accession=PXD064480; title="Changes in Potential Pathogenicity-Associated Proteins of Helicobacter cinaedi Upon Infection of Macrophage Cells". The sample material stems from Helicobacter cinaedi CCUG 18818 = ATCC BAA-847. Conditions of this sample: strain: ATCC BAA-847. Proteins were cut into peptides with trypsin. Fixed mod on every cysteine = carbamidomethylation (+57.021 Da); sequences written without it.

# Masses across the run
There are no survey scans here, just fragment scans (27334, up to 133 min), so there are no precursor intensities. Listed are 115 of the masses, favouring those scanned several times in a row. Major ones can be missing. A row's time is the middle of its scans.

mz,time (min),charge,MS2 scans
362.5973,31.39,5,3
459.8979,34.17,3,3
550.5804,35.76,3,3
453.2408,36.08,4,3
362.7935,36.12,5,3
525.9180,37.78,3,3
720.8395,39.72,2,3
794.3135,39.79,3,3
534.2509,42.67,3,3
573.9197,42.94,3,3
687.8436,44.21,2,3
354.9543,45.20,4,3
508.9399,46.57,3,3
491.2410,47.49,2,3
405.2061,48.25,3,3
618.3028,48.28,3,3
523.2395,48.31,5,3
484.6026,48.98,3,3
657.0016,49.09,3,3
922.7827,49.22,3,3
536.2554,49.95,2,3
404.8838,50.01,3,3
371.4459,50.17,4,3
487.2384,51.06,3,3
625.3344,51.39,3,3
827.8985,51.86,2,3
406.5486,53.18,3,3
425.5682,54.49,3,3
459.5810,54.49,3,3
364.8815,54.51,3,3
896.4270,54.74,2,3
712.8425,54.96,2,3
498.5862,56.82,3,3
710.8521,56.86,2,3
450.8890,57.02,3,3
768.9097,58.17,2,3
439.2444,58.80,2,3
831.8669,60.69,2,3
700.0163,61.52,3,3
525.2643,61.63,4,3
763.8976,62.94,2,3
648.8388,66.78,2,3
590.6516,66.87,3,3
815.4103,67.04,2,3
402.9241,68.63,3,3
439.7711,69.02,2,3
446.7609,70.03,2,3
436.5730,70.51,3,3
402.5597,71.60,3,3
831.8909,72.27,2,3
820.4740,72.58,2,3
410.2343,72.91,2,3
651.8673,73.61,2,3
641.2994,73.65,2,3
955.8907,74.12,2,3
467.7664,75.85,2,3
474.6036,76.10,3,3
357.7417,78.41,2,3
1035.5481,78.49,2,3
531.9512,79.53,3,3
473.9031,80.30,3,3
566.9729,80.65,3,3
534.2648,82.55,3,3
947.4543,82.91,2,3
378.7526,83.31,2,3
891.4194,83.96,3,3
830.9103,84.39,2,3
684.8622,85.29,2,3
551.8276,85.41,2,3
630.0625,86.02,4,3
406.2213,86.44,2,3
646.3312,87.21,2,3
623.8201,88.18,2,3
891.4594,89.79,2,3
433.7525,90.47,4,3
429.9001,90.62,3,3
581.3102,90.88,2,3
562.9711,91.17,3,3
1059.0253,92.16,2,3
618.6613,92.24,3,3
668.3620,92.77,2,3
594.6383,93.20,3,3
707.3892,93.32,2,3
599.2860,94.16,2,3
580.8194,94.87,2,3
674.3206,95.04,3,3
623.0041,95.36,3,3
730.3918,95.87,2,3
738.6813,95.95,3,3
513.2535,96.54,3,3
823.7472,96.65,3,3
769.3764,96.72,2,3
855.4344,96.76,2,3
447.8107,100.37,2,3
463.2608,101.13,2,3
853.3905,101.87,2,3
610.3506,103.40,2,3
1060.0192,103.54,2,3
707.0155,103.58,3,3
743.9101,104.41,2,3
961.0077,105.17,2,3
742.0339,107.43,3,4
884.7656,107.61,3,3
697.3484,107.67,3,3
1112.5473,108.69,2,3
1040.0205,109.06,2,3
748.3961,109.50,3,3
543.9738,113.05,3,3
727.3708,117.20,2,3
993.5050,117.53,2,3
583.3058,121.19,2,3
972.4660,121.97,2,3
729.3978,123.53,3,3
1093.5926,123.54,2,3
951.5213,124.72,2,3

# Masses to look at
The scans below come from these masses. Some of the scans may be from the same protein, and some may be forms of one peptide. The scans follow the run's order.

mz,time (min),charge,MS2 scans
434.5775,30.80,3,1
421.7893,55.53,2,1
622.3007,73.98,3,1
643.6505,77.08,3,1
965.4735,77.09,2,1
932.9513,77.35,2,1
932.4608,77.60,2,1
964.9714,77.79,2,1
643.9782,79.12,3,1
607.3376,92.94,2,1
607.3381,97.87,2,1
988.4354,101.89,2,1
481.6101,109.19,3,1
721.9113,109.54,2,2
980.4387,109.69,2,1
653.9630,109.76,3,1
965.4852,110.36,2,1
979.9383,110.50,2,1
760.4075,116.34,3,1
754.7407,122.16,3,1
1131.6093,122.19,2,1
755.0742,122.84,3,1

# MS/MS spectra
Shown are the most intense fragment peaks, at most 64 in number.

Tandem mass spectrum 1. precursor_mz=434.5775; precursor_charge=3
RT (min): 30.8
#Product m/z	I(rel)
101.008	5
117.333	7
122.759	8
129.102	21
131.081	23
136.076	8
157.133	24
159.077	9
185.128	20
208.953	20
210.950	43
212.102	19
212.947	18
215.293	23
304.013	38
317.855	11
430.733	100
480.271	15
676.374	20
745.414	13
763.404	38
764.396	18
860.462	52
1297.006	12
Suggested sequence: ASAIVPSGASTGKR, probability 90%
Ions assigned: y9(2+) 430.733 | y9 860.462 | y8 763.404 | AI-28 internal 157.133 | a2 131.081 | AI internal 185.128 | y7 676.374 | b3-18 212.102 | y10(2+) 480.271 | b2 159.077

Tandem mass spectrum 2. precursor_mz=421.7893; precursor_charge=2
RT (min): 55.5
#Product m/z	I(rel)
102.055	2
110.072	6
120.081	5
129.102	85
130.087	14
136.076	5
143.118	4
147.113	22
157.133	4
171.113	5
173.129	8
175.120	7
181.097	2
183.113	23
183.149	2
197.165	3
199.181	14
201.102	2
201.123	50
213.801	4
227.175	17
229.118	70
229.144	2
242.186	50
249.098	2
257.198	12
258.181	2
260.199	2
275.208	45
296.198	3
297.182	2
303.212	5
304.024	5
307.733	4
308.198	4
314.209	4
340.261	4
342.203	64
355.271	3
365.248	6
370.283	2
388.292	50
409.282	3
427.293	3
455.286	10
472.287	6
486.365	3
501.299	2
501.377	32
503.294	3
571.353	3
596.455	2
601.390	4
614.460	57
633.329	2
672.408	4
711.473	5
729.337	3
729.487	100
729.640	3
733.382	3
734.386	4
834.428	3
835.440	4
Suggested sequence: IDLILKK, probability 99%
Ions assigned: y6 729.487 | y1-18 129.102 | b2 229.118 | b3 342.203 | y5 614.460 | y3 388.292 | a2 201.123 | LK internal 242.186 | y2 275.208 | y4 501.377 | y1 147.113 | LI internal 227.175 | LI-28 internal 199.181 | y1-17 130.087 | y2-18 257.198 | b4 455.286 | y6(2+) 365.248 | y6-18 711.473 | LIL internal 340.261 | a3 314.209 | y5(2+) 307.733 | a4 427.293 | ILK internal 355.271 | y3-18 370.283 | y2-17 258.181

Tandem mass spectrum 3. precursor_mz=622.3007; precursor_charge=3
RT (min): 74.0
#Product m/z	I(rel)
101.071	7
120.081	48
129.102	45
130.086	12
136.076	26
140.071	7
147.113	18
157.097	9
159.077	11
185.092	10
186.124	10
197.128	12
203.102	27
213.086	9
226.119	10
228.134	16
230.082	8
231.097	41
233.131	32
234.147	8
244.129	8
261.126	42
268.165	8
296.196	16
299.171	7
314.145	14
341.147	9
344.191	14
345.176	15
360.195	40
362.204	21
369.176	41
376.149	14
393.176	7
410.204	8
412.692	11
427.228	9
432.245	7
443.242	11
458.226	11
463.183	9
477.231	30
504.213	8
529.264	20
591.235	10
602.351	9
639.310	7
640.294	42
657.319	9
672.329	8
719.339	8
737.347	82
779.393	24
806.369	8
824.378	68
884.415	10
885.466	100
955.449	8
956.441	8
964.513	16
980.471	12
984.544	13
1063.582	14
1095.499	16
Suggested sequence: TEINAQLN(+0.98)GVSPYDQSK, probability 99%
Ions assigned: y6 737.347 | y7 824.378 | y1-18 129.102 | y5 640.294 | b2 231.097 | y6(2+) 369.176 | y4 477.231 | a2 203.102 | imm Y 136.076 | y3 362.204 | b5 529.264 | y1 147.113 | IN internal 228.134 | y10 1095.499 | y3-17 345.176 | y3-18 344.191 | PYD internal 376.149 | NAQ internal 314.145 | y1-17 130.086 | y9 980.471 | b4 458.226 | y7(2+) 412.692 | GVS-18 internal 226.119 | SP internal 185.092 | GV internal 157.097 | b2-18 213.086 | b6 657.319 | INAQ internal 427.228 | SPYD internal 463.183 | PYDQ internal 504.213 | y6-18 719.339 | GVS internal 244.129 | y7-18 806.369 | y2 234.147 | INA internal 299.171 | b6-18 639.310 | imm Q 101.071

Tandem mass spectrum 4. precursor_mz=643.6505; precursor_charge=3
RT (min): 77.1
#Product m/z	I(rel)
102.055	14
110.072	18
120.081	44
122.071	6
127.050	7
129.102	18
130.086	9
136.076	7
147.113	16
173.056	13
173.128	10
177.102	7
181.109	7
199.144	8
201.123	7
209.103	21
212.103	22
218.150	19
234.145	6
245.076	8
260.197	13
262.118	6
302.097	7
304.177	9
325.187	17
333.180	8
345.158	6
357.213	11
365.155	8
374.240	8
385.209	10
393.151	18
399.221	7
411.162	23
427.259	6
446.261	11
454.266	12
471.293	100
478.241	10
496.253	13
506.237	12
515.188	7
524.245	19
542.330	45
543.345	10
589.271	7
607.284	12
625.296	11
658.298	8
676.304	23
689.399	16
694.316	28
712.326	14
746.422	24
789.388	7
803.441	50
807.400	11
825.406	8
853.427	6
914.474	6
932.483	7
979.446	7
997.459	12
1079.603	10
Suggested sequence: ESGHITSIGDEGGFAPNLK, probability 99%
Ions assigned: y4 471.293 | y8 803.441 | y5 542.330 | imm F 120.081 | b14(2+) 694.316 | y7 746.422 | b4 411.162 | PN internal 212.103 | b5 524.245 | imm H 110.072 | y1-18 129.102 | b4-18 393.151 | PNL internal 325.187 | y6 689.399 | y1 147.113 | b7 712.326 | a1 102.055 | y2 260.197 | a5 496.253 | GD internal 173.056 | b10 997.459 | b6-18 607.284 | b5-18 506.237 | y4-17 454.266 | b6 625.296 | b8-18 807.400 | y3-17 357.213 | SI-28 internal 173.128 | y1-17 130.086 | DE internal 245.076 | b8 825.406 | y3 374.240 | b10-18 979.446 | y9 932.483 | SI internal 201.123 | GDE internal 302.097 | GGF internal 262.118 | y9-18 914.474

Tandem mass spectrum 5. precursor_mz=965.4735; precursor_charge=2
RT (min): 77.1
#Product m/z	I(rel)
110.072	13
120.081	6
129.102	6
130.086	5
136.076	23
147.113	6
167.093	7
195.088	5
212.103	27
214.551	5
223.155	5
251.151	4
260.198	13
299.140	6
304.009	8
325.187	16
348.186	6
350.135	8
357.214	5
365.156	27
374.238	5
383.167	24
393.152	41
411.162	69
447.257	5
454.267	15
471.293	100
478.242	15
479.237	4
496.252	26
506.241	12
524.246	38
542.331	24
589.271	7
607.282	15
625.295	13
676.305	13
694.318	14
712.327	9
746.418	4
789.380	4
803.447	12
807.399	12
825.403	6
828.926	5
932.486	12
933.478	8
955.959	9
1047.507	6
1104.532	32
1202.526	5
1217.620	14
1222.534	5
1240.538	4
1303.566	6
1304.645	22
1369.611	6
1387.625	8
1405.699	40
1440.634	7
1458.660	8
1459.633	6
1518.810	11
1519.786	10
Suggested sequence: ESGHITSIGDEGGFAPNLK selected as M+1, probability 99%
Ions assigned: y4 471.293 | b4 411.162 | b4-18 393.152 | y14 1405.699 | b5 524.246 | y11 1104.532 | PN internal 212.103 | a5 496.252 | a4 383.167 | y5 542.331 | y13 1304.645 | PNL internal 325.187 | y4-17 454.267 | b6-18 607.282 | y12 1217.620 | b14(2+) 694.318 | imm H 110.072 | y2 260.198 | b6 625.295 | b5-18 506.241 | b8-18 807.399 | y8 803.447 | y9 932.486 | b7 712.327 | prec-18(2+) 955.959 | b15 1458.660 | b14 1387.625 | b15-18 1440.634 | GH-28 internal 167.093 | b8 825.403 | y1-18 129.102 | y1 147.113 | imm F 120.081 | b14-18 1369.611 | y10 1047.507 | y3 374.238 | y1-17 130.086 | y3-17 357.214 | b13-18 1222.534 | GH internal 195.088 | HI-28 internal 223.155 | HI internal 251.151 | y7 746.418 | b13 1240.538

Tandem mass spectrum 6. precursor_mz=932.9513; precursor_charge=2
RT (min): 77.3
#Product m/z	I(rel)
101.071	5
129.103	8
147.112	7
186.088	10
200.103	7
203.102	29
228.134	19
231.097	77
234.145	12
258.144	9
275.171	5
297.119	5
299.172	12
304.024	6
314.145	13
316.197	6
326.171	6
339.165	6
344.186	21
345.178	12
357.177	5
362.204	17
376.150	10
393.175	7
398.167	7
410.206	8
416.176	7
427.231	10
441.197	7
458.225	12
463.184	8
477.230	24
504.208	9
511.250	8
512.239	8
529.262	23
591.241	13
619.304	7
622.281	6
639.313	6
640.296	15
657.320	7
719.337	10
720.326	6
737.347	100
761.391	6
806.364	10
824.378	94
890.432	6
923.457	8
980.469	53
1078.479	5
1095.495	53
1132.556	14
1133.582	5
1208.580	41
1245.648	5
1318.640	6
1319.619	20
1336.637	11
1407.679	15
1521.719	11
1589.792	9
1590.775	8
The same neutral mass as scan 3, at another charge, but 3 min later. Recurring here: scan 3's y2, y3, y4, y5, y6, y7, y9 and y10.
Suggested sequence: TEINAQLN(+0.98)GVSPYDQSK, probability 99%
Ions assigned: y6 737.347 | y7 824.378 | b2 231.097 | y10 1095.495 | y9 980.469 | y11 1208.580 | a2 203.102 | y4 477.230 | b5 529.262 | y12-17 1319.619 | IN internal 228.134 | y3 362.204 | y5 640.296 | y13 1407.679 | NAQ internal 314.145 | PYDQS internal 591.241 | INA internal 299.172 | b4 458.225 | y3-17 345.178 | y2 234.145 | y12 1336.637 | y14 1521.719 | INAQ internal 427.231 | y6-18 719.337 | PYD internal 376.150 | NA internal 186.088 | y7-18 806.364 | PYDQ internal 504.208 | y1-18 129.103 | SPYD internal 463.184 | b5-18 511.250 | b5-17 512.239 | b4-17 441.197 | b6 657.320 | y1 147.112 | AQ internal 200.103 | y5-18 622.281 | b6-18 639.313 | y6-17 720.326 | EIN-18 internal 339.165 | b3-18 326.171 | imm Q 101.071 | EIN internal 357.177 | y10-17 1078.479

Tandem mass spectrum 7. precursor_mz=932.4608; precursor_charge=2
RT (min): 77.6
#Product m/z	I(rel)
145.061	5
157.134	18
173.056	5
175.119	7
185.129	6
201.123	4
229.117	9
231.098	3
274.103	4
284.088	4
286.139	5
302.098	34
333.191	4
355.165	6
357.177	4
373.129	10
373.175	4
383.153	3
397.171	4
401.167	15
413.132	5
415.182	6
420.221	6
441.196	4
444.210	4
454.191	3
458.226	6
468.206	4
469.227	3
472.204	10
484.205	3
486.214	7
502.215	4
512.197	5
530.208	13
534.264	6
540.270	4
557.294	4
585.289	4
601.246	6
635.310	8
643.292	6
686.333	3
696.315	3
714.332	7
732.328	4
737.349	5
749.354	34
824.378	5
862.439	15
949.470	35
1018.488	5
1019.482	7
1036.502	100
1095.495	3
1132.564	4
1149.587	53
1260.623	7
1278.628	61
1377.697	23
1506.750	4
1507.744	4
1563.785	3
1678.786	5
Relative to scan 3, the neutral mass is about 0.97 Da lighter. Shared peaks include scan 3's b2, b4, y6 and y7.
Suggested sequence: TEINAQLNGVSPYDQSK, probability 85%
Ions assigned: b4 458.226 | y6 737.349 | y7 824.378 | b4-17 441.196 | b2 231.098

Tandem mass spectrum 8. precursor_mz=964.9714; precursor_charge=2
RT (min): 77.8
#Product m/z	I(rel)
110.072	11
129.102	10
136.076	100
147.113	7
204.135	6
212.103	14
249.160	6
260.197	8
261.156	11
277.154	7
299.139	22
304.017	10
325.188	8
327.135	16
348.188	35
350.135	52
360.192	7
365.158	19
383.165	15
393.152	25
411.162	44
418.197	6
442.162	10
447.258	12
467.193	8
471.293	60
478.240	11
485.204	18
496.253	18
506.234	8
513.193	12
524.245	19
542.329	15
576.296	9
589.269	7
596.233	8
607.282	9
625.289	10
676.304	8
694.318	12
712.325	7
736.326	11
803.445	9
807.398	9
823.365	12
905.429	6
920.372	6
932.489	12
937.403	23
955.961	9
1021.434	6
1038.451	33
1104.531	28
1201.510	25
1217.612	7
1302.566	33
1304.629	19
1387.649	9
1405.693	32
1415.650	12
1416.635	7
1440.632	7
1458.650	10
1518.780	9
The same neutral mass as scan 4, at another charge. The peaks in common include scan 4's b7, b14(2+), y1, y2, y4, y5, y8 and y9.
Suggested sequence: ESGHITSIGDEGGFAPNLK, probability 99%
Ions assigned: y4 471.293 | b4 411.162 | y14 1405.693 | y11 1104.531 | b4-18 393.152 | b5 524.245 | a5 496.253 | a4 383.165 | y5 542.329 | y9 932.489 | b14(2+) 694.318 | imm H 110.072 | b6 625.289 | y1-18 129.102 | b15 1458.650 | y15 1518.780 | y8 803.445 | prec-18(2+) 955.961 | b8-18 807.398 | b6-18 607.282 | y2 260.197 | b5-18 506.234 | PNL internal 325.188 | y12 1217.612 | b15-18 1440.632 | y1 147.113 | b7 712.325
Probably mixed in: ADYYLTYTNSCEVSGGK, charge 2, m/z 964.42; its peaks: y2 204.135 | y3 261.156 | y4 348.188 | b3 350.135 | y5 447.258 | y6 576.296 | y7 736.326 | y8 823.365 | y9 937.403 | y10 1038.451 | y11 1201.510 | y12 1302.566 | y13 1415.650

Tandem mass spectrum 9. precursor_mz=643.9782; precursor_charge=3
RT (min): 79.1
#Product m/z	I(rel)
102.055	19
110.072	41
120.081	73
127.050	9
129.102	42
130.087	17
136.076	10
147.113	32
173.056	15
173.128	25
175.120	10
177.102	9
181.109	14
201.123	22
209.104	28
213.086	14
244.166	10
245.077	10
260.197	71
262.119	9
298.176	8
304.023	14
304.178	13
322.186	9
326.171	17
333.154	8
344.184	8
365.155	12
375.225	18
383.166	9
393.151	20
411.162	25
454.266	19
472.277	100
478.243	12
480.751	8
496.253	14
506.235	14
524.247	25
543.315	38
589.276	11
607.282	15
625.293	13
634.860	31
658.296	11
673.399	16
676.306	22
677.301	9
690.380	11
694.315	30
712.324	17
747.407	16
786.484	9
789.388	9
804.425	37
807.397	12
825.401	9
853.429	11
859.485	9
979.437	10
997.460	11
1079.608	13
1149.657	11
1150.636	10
Relative to scan 4, the neutral mass is about 0.98 Da heavier. The peaks in common include scan 4's b5, b6, b7, b8, b10, b14(2+), y1 and y2. Shifted by that mass: that scan's y3 to 375.225, y4 to 472.277, y5 to 543.315, y6 to 690.380, y7 to 747.407.
Suggested sequence: ESGHITSIGDEGGFAPN(+0.98)LK, probability 99%
Ions assigned: y4 472.277 | imm F 120.081 | y2 260.197 | y1-18 129.102 | imm H 110.072 | y5 543.315 | y8 804.425 | y1 147.113 | b14(2+) 694.315 | b5 524.247 | b4 411.162 | SI-28 internal 173.128 | SI internal 201.123 | b4-18 393.151 | y4-18 454.266 | a1 102.055 | y3 375.225 | y1-17 130.087 | b7 712.324 | PN(+0.98)L internal 326.171 | y7 747.407 | b6-18 607.282 | GD internal 173.056 | PN(+0.98) internal 213.086 | b5-18 506.235 | a5 496.253 | b6 625.293 | b8-18 807.397 | y6 690.380 | b10 997.460 | DE internal 245.077 | b10-18 979.437 | a4 383.166 | GGF internal 262.119 | b8 825.401 | GGFA internal 333.154

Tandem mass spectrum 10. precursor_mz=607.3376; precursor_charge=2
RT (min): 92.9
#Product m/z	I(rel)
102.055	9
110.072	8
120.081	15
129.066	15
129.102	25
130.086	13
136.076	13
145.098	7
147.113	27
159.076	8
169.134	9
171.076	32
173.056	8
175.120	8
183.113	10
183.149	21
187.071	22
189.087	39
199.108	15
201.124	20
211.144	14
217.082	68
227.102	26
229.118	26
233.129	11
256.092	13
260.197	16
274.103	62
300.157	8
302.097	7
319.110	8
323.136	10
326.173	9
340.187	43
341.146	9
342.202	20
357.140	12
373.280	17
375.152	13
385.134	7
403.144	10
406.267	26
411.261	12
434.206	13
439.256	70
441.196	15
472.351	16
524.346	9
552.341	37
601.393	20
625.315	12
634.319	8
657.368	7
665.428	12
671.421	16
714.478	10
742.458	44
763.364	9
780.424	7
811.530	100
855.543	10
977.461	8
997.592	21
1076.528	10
Suggested sequence: TN(+0.98)GEPIEVILK, probability 99%
Ions assigned: y7 811.530 | PIEV internal 439.256 | b2 217.082 | b3 274.103 | EPI internal 340.187 | a2 189.087 | PIEVI internal 552.341 | y1 147.113 | y7(2+) 406.267 | y1-18 129.102 | y9 997.592 | IEV internal 342.202 | y5 601.393 | y3 373.280 | y2 260.197 | y4 472.351 | y1-17 130.086 | b3-18 256.092 | a4 375.152 | y6 714.478 | b4 403.144 | imm E 102.055 | N(+0.98)GE internal 302.097 | b4-18 385.134

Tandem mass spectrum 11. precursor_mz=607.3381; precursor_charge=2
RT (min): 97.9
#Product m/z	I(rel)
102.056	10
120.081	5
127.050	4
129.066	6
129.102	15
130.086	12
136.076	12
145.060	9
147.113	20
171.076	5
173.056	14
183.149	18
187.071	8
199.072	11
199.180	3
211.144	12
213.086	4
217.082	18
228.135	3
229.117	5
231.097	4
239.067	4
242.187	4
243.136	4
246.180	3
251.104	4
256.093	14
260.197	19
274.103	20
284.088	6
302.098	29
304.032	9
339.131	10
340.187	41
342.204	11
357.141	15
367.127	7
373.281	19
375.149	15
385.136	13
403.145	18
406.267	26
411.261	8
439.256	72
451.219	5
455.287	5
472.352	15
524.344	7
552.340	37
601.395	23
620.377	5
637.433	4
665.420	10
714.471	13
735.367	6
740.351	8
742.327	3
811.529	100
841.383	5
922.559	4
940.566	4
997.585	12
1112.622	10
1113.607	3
The same precursor as scan 10, but 5 min later. Shared peaks include that scan's y2, y3, y4, y5, y6, y7, y7(2+) and y9.
Suggested sequence: TN(+0.98)GEPIEVILK, probability 99%
Ions assigned: y7 811.529 | PIEV internal 439.256 | EPI internal 340.187 | PIEVI internal 552.340 | N(+0.98)GE internal 302.098 | y7(2+) 406.267 | y5 601.395 | y1 147.113 | b3 274.103 | y3 373.281 | y2 260.197 | b4 403.145 | b2 217.082 | PI-28 internal 183.149 | a4 375.149 | y1-18 129.102 | y4 472.352 | N(+0.98)G internal 173.056 | b3-18 256.093 | b4-18 385.136 | y6 714.471 | y1-17 130.086 | PI internal 211.144 | y9 997.585 | IEV internal 342.204 | b2-18 199.072 | PIEVIL internal 665.420 | imm E 102.056 | y10 1112.622 | N(+0.98)G-28 internal 145.060 | GE internal 187.071 | N(+0.98)GE-18 internal 284.088 | b8 841.383 | IEVI internal 455.287 | EV internal 229.117 | y8 940.566 | y8-18 922.559 | IE internal 243.136 | y2-18 242.187 | b7 742.327

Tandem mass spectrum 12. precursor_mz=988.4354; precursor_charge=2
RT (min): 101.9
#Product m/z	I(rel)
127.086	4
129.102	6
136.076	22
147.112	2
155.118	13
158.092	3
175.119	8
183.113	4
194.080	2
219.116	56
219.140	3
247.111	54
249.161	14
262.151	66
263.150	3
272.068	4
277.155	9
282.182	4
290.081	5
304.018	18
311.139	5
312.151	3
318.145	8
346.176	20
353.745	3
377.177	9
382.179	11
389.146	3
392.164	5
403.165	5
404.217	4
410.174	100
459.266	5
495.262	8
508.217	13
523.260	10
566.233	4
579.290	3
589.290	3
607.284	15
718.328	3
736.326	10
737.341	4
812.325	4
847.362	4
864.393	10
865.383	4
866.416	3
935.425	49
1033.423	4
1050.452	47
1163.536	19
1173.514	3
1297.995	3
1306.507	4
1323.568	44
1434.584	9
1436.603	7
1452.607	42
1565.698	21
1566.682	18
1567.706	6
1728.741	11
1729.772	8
Suggested sequence: M(+15.99)VYIECIDAQEVMDSR selected as M+1, probability 99%
Ions assigned: b3 410.174 | y2 262.151 | a2 219.116 | b2 247.111 | y8 935.425 | y9 1050.452 | y11 1323.568 | y12 1452.607 | imm Y 136.076 | y13 1565.698 | b3-64 346.176 | y10 1163.536 | y5 607.284 | YI-28 internal 249.161 | y4 508.217 | a3 382.179 | y14 1728.741 | b4 523.260 | y6 736.326 | y7 864.393 | y3 377.177 | YI internal 277.155 | a4 495.262 | y1 175.119 | IEC internal 403.165 | b3-18 392.164 | EC internal 290.081 | y7-17 847.362 | y9-17 1033.423 | EC-18 internal 272.068 | b2-64 183.113 | b6 812.325 | y1-17 158.092 | CID internal 389.146

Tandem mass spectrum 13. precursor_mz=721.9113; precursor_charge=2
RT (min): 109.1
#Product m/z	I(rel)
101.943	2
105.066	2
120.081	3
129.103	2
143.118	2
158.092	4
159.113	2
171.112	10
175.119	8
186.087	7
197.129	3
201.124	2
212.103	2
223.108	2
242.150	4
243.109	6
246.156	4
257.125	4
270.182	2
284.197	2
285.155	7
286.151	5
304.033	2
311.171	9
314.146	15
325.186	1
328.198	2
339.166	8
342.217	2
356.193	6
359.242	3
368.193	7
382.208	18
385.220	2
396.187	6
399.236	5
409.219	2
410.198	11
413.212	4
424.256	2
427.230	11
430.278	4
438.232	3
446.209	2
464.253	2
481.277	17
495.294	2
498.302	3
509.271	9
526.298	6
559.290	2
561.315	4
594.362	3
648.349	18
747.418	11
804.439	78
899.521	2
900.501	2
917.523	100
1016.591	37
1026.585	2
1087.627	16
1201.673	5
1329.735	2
Suggested sequence: LGANAVLGVSMAIAR, probability 99%
Ions assigned: y9 917.523 | y8 804.439 | y10 1016.591 | y6 648.349 | y11 1087.627 | GANA internal 314.146 | b5 427.230 | y7 747.418 | b2 171.112 | b6-17 509.271 | y1 175.119 | b4-17 339.166 | NAV internal 285.155 | AN internal 186.087 | GAN internal 243.109 | b6 526.298 | b4 356.193 | y12 1201.673 | a5 399.236 | b3 242.150 | y2 246.156 | ANA internal 257.125 | y5 561.315 | y4 430.278 | y1-17 158.092 | a6 498.302 | y3 359.242 | b5-18 409.219 | y14 1329.735 | AVL internal 284.197 | y9-17 900.501 | a4 328.198 | a2 143.118 | y3-17 342.217 | y9-18 899.521 | VLG internal 270.182

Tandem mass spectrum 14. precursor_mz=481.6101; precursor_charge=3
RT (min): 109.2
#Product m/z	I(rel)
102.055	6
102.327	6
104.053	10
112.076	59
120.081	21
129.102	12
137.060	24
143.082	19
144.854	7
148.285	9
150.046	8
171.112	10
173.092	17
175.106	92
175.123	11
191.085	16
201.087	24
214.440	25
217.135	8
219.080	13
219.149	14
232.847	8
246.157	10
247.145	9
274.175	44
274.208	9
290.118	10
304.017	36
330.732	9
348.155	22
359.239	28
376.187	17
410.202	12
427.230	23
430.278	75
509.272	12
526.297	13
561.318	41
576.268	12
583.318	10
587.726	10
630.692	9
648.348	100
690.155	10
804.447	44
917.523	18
The same neutral mass as scan 13, at another charge and at about the same time. Shared peaks include scan 13's b6, y2, y3, y4, y5, y6, y8 and y9.
Suggested sequence: LGANAVLGVSMAIAR, probability 99%
Ions assigned: y6 648.348 | y4 430.278 | y8 804.447 | y5 561.318 | y3 359.239 | b5 427.230 | y9 917.523 | b6 526.297 | b5-17 410.202 | b6-17 509.272 | y2 246.157 | imm M 104.053 | b2 171.112 | SMA internal 290.118

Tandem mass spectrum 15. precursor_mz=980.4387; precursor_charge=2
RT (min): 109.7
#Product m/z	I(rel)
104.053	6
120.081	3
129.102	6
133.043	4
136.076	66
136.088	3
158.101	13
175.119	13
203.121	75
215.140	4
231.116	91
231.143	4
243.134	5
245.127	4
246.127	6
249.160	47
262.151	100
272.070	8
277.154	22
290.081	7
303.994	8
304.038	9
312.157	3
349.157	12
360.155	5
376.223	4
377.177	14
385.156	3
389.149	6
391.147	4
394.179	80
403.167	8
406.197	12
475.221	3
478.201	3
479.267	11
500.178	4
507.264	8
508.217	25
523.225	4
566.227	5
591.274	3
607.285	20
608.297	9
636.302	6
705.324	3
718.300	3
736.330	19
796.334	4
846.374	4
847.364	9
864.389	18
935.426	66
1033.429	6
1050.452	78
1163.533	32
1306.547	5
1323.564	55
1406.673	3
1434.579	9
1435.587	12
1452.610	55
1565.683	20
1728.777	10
Suggested sequence: MVYIECIDAQEVMDSR selected as M+1, probability 99%
Ions assigned: y2 262.151 | b2 231.116 | b3 394.179 | y9 1050.452 | a2 203.121 | imm Y 136.076 | y8 935.426 | y11 1323.564 | y12 1452.610 | YI-28 internal 249.160 | y10 1163.533 | y4 508.217 | YI internal 277.154 | y5 607.285 | y13 1565.683 | y6 736.330 | y7 864.389 | y3 377.177 | y1 175.119 | YIE internal 406.197 | y12-17 1435.587 | a4 479.267 | y7-17 847.364 | b4 507.264 | EC-18 internal 272.070 | IEC internal 403.167 | EC internal 290.081 | imm M 104.053 | y9-17 1033.429 | b5 636.302 | CID internal 389.149 | YIEC internal 566.227 | y11-17 1306.547 | IE internal 243.134 | y3-17 360.155 | b6 796.334 | imm C(cam) 133.043 | VYI internal 376.223 | y7-18 846.374 | y2-17 245.127 | IE-28 internal 215.140 | IEC-18 internal 385.156 | y12-17(2+) 718.300

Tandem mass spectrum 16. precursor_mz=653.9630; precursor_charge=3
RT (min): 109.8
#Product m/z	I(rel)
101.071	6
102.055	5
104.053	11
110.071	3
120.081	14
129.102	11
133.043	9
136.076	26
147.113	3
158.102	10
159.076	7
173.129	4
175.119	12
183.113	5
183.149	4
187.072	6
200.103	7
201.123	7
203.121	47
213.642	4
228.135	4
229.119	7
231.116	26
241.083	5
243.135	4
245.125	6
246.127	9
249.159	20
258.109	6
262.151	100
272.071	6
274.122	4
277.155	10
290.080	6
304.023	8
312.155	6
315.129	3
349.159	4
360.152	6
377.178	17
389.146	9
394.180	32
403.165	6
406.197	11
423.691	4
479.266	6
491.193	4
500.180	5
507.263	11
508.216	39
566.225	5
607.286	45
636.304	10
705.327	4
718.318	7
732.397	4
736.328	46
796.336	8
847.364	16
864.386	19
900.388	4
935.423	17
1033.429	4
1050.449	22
Suggested sequence: MVYIECIDAQEVMDSR selected as M+1, probability 99%
Ions assigned: y2 262.151 | a2 203.121 | y6 736.328 | y5 607.286 | y4 508.216 | b3 394.180 | b2 231.116 | imm Y 136.076 | y9 1050.449 | YI-28 internal 249.159 | y7 864.386 | y3 377.178 | y8 935.423 | y7-17 847.364 | y1 175.119 | b4 507.263 | imm M 104.053 | YIE internal 406.197 | YI internal 277.155 | b5 636.304 | imm C(cam) 133.043 | CID internal 389.146 | CI-28 internal 246.127 | b6 796.336 | ID internal 229.119 | DA-28 internal 159.076 | ID-28 internal 201.123 | y6-18 718.318 | AQ internal 200.103 | EC internal 290.080 | EC-18 internal 272.071 | imm Q 101.071 | QE internal 258.109 | a4 479.266 | y3-17 360.152 | DA internal 187.072 | y2-17 245.125 | IEC internal 403.165 | YIEC internal 566.225 | imm E 102.055 | y7-18(2+) 423.691 | y9-17 1033.429 | IE internal 243.135 | y4-17 491.193 | CI internal 274.122 | DAQ internal 315.129

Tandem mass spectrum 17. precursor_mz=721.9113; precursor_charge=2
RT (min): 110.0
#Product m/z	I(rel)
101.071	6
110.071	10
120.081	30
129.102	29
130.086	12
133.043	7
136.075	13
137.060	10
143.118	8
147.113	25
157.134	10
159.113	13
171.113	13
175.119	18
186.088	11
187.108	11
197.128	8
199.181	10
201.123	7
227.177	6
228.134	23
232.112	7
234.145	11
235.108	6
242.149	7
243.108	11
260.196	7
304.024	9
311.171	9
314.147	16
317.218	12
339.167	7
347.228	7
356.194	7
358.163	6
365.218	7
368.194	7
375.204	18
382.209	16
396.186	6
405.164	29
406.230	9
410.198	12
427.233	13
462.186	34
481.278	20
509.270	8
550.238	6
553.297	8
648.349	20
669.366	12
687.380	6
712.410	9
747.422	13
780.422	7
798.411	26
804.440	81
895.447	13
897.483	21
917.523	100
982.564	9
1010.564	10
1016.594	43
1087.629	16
Same precursor as scan 13. The peaks in common include that scan's b5, y1, y6, y7, y8, y9, y10 and y11.
Suggested sequence: LGANAVLGVSMAIAR, probability 99%
Ions assigned: y9 917.523 | y8 804.440 | y10 1016.594 | y6 648.349 | y1 175.119 | y11 1087.629 | GANA internal 314.147 | y7 747.422 | b5 427.233 | b2 171.113 | GAN internal 243.108 | b6-17 509.270 | a2 143.118 | b4-17 339.167 | b4 356.194 | b3 242.149
Probably mixed in: LLNRGDEVLCVDNLFTGTK, charge 3, m/z 722.04; its peaks: y1 147.113 | b2 227.177 | y4 406.230 | y5 553.297 | b6 669.366 | y7 780.422 | b7 798.411 | y8 895.447 | b8 897.483 | b9 1010.564

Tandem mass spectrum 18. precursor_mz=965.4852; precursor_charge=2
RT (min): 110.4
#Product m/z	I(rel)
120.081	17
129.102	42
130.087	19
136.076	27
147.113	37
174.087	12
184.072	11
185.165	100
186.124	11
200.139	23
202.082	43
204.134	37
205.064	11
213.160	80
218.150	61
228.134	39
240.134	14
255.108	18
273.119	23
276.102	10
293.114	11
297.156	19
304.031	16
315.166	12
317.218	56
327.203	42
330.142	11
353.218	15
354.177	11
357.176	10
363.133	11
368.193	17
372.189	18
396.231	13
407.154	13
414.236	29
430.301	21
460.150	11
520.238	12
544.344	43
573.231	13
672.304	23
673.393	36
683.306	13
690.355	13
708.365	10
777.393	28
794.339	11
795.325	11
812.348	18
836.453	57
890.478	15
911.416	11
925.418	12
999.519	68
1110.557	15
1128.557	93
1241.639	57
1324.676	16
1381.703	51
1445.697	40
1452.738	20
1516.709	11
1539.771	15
Suggested sequence: VLNSAGM(+15.99)IEYYENLVAK, probability 99%
Ions assigned: a2 185.165 | y9 1128.557 | b2 213.160 | y8 999.519 | y2 218.150 | y10 1241.639 | y7 836.453 | y3 317.218 | y12-64 1381.703 | y5 544.344 | NS internal 202.082 | b3 327.203 | y1-18 129.102 | y12 1445.697 | LN internal 228.134 | y1 147.113 | y6 673.393 | b4 414.236 | imm Y 136.076 | NSA internal 273.119 | b7-17 672.304 | y2-18 200.139 | y4 430.301 | y13-64 1452.738 | y1-17 130.087 | LNS-18 internal 297.156 | NSA-18 internal 255.108 | y11-64 1324.676 | y14-64 1539.771 | YEN internal 407.154 | LNS internal 315.166 | YENL internal 520.238 | NS-28 internal 174.087 | NSAG internal 330.142 | NS-18 internal 184.072 | SAGM(+15.99) internal 363.133 | GM(+15.99) internal 205.064 | EY internal 293.114 | ENL internal 357.176 | AGM(+15.99) internal 276.102

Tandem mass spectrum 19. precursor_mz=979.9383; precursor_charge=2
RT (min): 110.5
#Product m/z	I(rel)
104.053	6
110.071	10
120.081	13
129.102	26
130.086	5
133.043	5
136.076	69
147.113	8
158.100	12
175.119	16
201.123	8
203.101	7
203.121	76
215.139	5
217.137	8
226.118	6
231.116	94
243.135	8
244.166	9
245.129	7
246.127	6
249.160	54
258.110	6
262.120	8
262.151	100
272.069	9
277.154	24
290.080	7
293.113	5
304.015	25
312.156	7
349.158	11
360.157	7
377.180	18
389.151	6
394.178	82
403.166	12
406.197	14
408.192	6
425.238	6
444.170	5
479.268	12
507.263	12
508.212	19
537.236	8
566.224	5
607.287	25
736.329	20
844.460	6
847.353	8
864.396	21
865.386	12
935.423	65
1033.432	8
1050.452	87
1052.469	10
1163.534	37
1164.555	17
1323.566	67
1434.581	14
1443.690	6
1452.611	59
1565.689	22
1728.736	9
Suggested sequence: MVYIECIDAQEVMDSR, probability 99%
Ions assigned: y2 262.151 | b2 231.116 | y9 1050.452 | b3 394.178 | a2 203.121 | imm Y 136.076 | y11 1323.566 | y8 935.423 | y12 1452.611 | YI-28 internal 249.160 | y10 1163.534 | y5 607.287 | YI internal 277.154 | y13 1565.689 | y7 864.396 | y6 736.329 | y3 377.180 | y1 175.119 | YIE internal 406.197 | IEC internal 403.166 | b4 507.263 | a4 479.268 | EC-18 internal 272.069 | IE internal 243.135 | y9-17 1033.432 | EC internal 290.080 | EVM internal 360.157 | imm M 104.053 | QE internal 258.110 | CID internal 389.151 | YIEC internal 566.224 | DAQE internal 444.170 | IE-28 internal 215.139 | imm C(cam) 133.043

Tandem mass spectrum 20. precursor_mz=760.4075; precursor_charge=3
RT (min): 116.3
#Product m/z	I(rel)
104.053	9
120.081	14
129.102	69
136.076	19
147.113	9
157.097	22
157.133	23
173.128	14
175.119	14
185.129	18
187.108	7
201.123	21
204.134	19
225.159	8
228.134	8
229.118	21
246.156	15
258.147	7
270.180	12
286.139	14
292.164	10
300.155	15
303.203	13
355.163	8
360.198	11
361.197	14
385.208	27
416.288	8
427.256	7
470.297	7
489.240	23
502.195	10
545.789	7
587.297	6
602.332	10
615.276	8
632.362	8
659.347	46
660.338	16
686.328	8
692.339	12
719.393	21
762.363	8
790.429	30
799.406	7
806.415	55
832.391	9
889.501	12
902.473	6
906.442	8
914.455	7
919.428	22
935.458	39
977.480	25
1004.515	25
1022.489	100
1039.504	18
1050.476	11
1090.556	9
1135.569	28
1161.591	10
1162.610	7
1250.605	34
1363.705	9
Suggested sequence: YKPM(+15.99)EQIAIALDVASSELVGK selected as M+1, probability 99%
Ions assigned: y1-18 129.102 | y8 790.429 | b8 977.480 | y10 1004.515 | b8(2+) 489.240 | y7 719.393 | y2 204.134 | imm Y 136.076 | ALD internal 300.155 | DVA internal 286.139 | y3 303.203 | y9 889.501 | LVG internal 270.180 | y7(2+) 360.198 | PM(+15.99)EQ internal 502.195 | b10 1161.591 | b2 292.164 | y1 147.113 | b9 1090.556 | imm M 104.053 | y6 632.362 | PM(+15.99)EQI internal 615.276 | b7 906.442 | y4 416.288 | b9(2+) 545.789 | y2-17 187.108 | VAS internal 258.147

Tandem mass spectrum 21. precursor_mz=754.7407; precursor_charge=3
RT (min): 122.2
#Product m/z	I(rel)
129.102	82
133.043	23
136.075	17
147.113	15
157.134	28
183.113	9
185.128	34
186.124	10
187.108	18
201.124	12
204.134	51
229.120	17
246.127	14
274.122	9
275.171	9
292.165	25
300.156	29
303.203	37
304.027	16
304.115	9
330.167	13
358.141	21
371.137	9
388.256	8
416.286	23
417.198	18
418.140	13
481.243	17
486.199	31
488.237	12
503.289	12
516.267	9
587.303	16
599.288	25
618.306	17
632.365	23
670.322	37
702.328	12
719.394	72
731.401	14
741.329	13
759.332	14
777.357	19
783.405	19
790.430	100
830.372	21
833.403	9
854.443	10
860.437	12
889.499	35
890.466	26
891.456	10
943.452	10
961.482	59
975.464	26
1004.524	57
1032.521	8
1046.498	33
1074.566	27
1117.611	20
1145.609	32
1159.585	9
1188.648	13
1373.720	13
Suggested sequence: YKPMEQIAIALDVASSELVGK, probability 99%
Ions assigned: y8 790.430 | y1-18 129.102 | y7 719.394 | b8 961.482 | y10 1004.524 | y2 204.134 | y3 303.203 | PMEQIA internal 670.322 | y9 889.499 | IA internal 185.128 | b10 1145.609 | PMEQ internal 486.199 | ALD internal 300.156 | IA-28 internal 157.134 | b9 1074.566 | b2 292.165 | PMEQI internal 599.288 | y6 632.365 | y4 416.286 | PME internal 358.141 | y11 1117.611 | b6 777.357 | y2-17 187.108 | SSEL internal 417.198 | b8(2+) 481.243 | imm Y 136.075 | LD internal 229.120 | y1 147.113 | b12 1373.720 | y12 1188.648 | SEL internal 330.167 | LD-28 internal 201.124 | y2-18 186.124 | SSE internal 304.115

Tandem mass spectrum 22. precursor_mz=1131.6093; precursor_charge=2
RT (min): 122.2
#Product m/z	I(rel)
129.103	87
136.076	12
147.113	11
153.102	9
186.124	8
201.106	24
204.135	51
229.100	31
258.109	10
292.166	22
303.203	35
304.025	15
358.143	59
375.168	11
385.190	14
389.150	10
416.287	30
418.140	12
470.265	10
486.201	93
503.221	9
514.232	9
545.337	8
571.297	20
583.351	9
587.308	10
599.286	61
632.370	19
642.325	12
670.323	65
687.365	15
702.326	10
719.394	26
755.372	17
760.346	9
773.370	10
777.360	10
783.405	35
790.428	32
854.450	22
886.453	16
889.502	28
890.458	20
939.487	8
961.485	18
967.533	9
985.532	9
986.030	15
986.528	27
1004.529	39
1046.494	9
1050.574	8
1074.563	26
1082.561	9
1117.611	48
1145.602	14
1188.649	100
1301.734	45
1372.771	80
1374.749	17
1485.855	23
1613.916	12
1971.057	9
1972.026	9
Same neutral mass as scan 21, at another charge and at about the same time. Shared peaks include scan 21's y3, y4, y7, y8, y9, y10, y11 and y12.
Suggested sequence: YKPMEQIAIALDVASSELVGK, probability 99%
Ions assigned: y12 1188.649 | PMEQ internal 486.201 | y1-18 129.103 | y14 1372.771 | PMEQIA internal 670.323 | PMEQI internal 599.286 | PME internal 358.143 | y2 204.135 | y11 1117.611 | y13 1301.734 | y10 1004.529 | y3 303.203 | y8 790.428 | PM internal 229.100 | y4 416.287 | y9 889.502 | y19(2+) isotope 986.528 | b9 1074.563 | y7 719.394 | PM-28 internal 201.106 | y15 1485.855 | b2 292.166 | b8 961.485 | y19(2+) 986.030 | b12(2+) 687.365 | b10 1145.602 | y16 1613.916 | imm Y 136.076 | y1 147.113 | b6 777.360 | EQ internal 258.109 | MEQ internal 389.150 | y19 1971.057 | y5 545.337 | y2-18 186.124

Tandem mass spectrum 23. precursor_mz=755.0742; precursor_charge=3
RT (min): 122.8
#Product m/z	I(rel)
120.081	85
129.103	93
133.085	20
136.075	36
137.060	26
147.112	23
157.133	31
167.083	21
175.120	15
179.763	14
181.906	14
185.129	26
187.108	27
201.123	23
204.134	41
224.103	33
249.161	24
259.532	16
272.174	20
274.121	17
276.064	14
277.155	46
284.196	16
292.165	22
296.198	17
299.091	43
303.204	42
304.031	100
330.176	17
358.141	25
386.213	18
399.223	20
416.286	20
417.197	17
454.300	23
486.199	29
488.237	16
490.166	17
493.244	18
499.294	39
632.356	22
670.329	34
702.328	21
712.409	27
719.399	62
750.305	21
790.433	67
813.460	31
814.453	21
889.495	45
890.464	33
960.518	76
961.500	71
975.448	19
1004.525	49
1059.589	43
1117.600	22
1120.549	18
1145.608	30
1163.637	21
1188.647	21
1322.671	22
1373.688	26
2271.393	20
Suggested sequence: YKPMEQIAIALDVASSELVGK selected as M+1, probability 99%
Ions assigned: y1-18 129.103 | b8 961.500 | y8 790.433 | y7 719.399 | y10 1004.525 | y9 889.495 | y3 303.204 | y2 204.134 | imm Y 136.075 | b10 1145.608 | PMEQ internal 486.199 | y2-17 187.108 | b12 1373.688 | PME internal 358.141 | y1 147.112 | y6 632.356 | b2 292.165 | y11 1117.600 | y12 1188.647 | y4 416.286 | ALDV internal 399.223 | SSEL internal 417.197

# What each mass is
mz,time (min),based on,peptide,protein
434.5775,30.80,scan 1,ASAIVPSGASTGKR,eno
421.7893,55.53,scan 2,IDLILKK,eno
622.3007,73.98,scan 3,TEINAQLN(+0.98)GVSPYDQSK,eno
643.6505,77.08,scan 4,ESGHITSIGDEGGFAPNLK,eno
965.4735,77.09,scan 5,ESGHITSIGDEGGFAPNLK selected as M+1,eno
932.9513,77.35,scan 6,TEINAQLN(+0.98)GVSPYDQSK,eno
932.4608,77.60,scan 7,TEINAQLNGVSPYDQSK,eno
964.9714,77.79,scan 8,ESGHITSIGDEGGFAPNLK,eno
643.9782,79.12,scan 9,ESGHITSIGDEGGFAPN(+0.98)LK,eno
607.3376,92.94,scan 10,TN(+0.98)GEPIEVILK,eno
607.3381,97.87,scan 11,TN(+0.98)GEPIEVILK,eno
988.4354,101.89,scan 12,M(+15.99)VYIECIDAQEVMDSR selected as M+1,eno
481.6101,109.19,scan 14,LGANAVLGVSMAIAR,eno
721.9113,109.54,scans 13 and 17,LGANAVLGVSMAIAR,eno
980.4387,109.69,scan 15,MVYIECIDAQEVMDSR selected as M+1,eno
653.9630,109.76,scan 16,MVYIECIDAQEVMDSR selected as M+1,eno
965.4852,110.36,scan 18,VLNSAGM(+15.99)IEYYENLVAK,eno
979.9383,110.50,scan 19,MVYIECIDAQEVMDSR,eno
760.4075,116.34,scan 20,YKPM(+15.99)EQIAIALDVASSELVGK selected as M+1,eno
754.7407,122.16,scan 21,YKPMEQIAIALDVASSELVGK,eno
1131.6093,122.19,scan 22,YKPMEQIAIALDVASSELVGK,eno
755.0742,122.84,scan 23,YKPMEQIAIALDVASSELVGK selected as M+1,eno

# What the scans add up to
- Scans 1, 2, 3, 4, 5, 6, 7, 8, 9, 10, 11, 12, 13, 14, 15, 16, 17, 18, 19, 20, 21, 22 and 23: 9 peptides of Enolase (eno, A0AAI8MKV9). These scans cover residues 1-16, 33-46, 73-96, 106-120, 195-224, 231-251 and 263-279 of its 425 residues.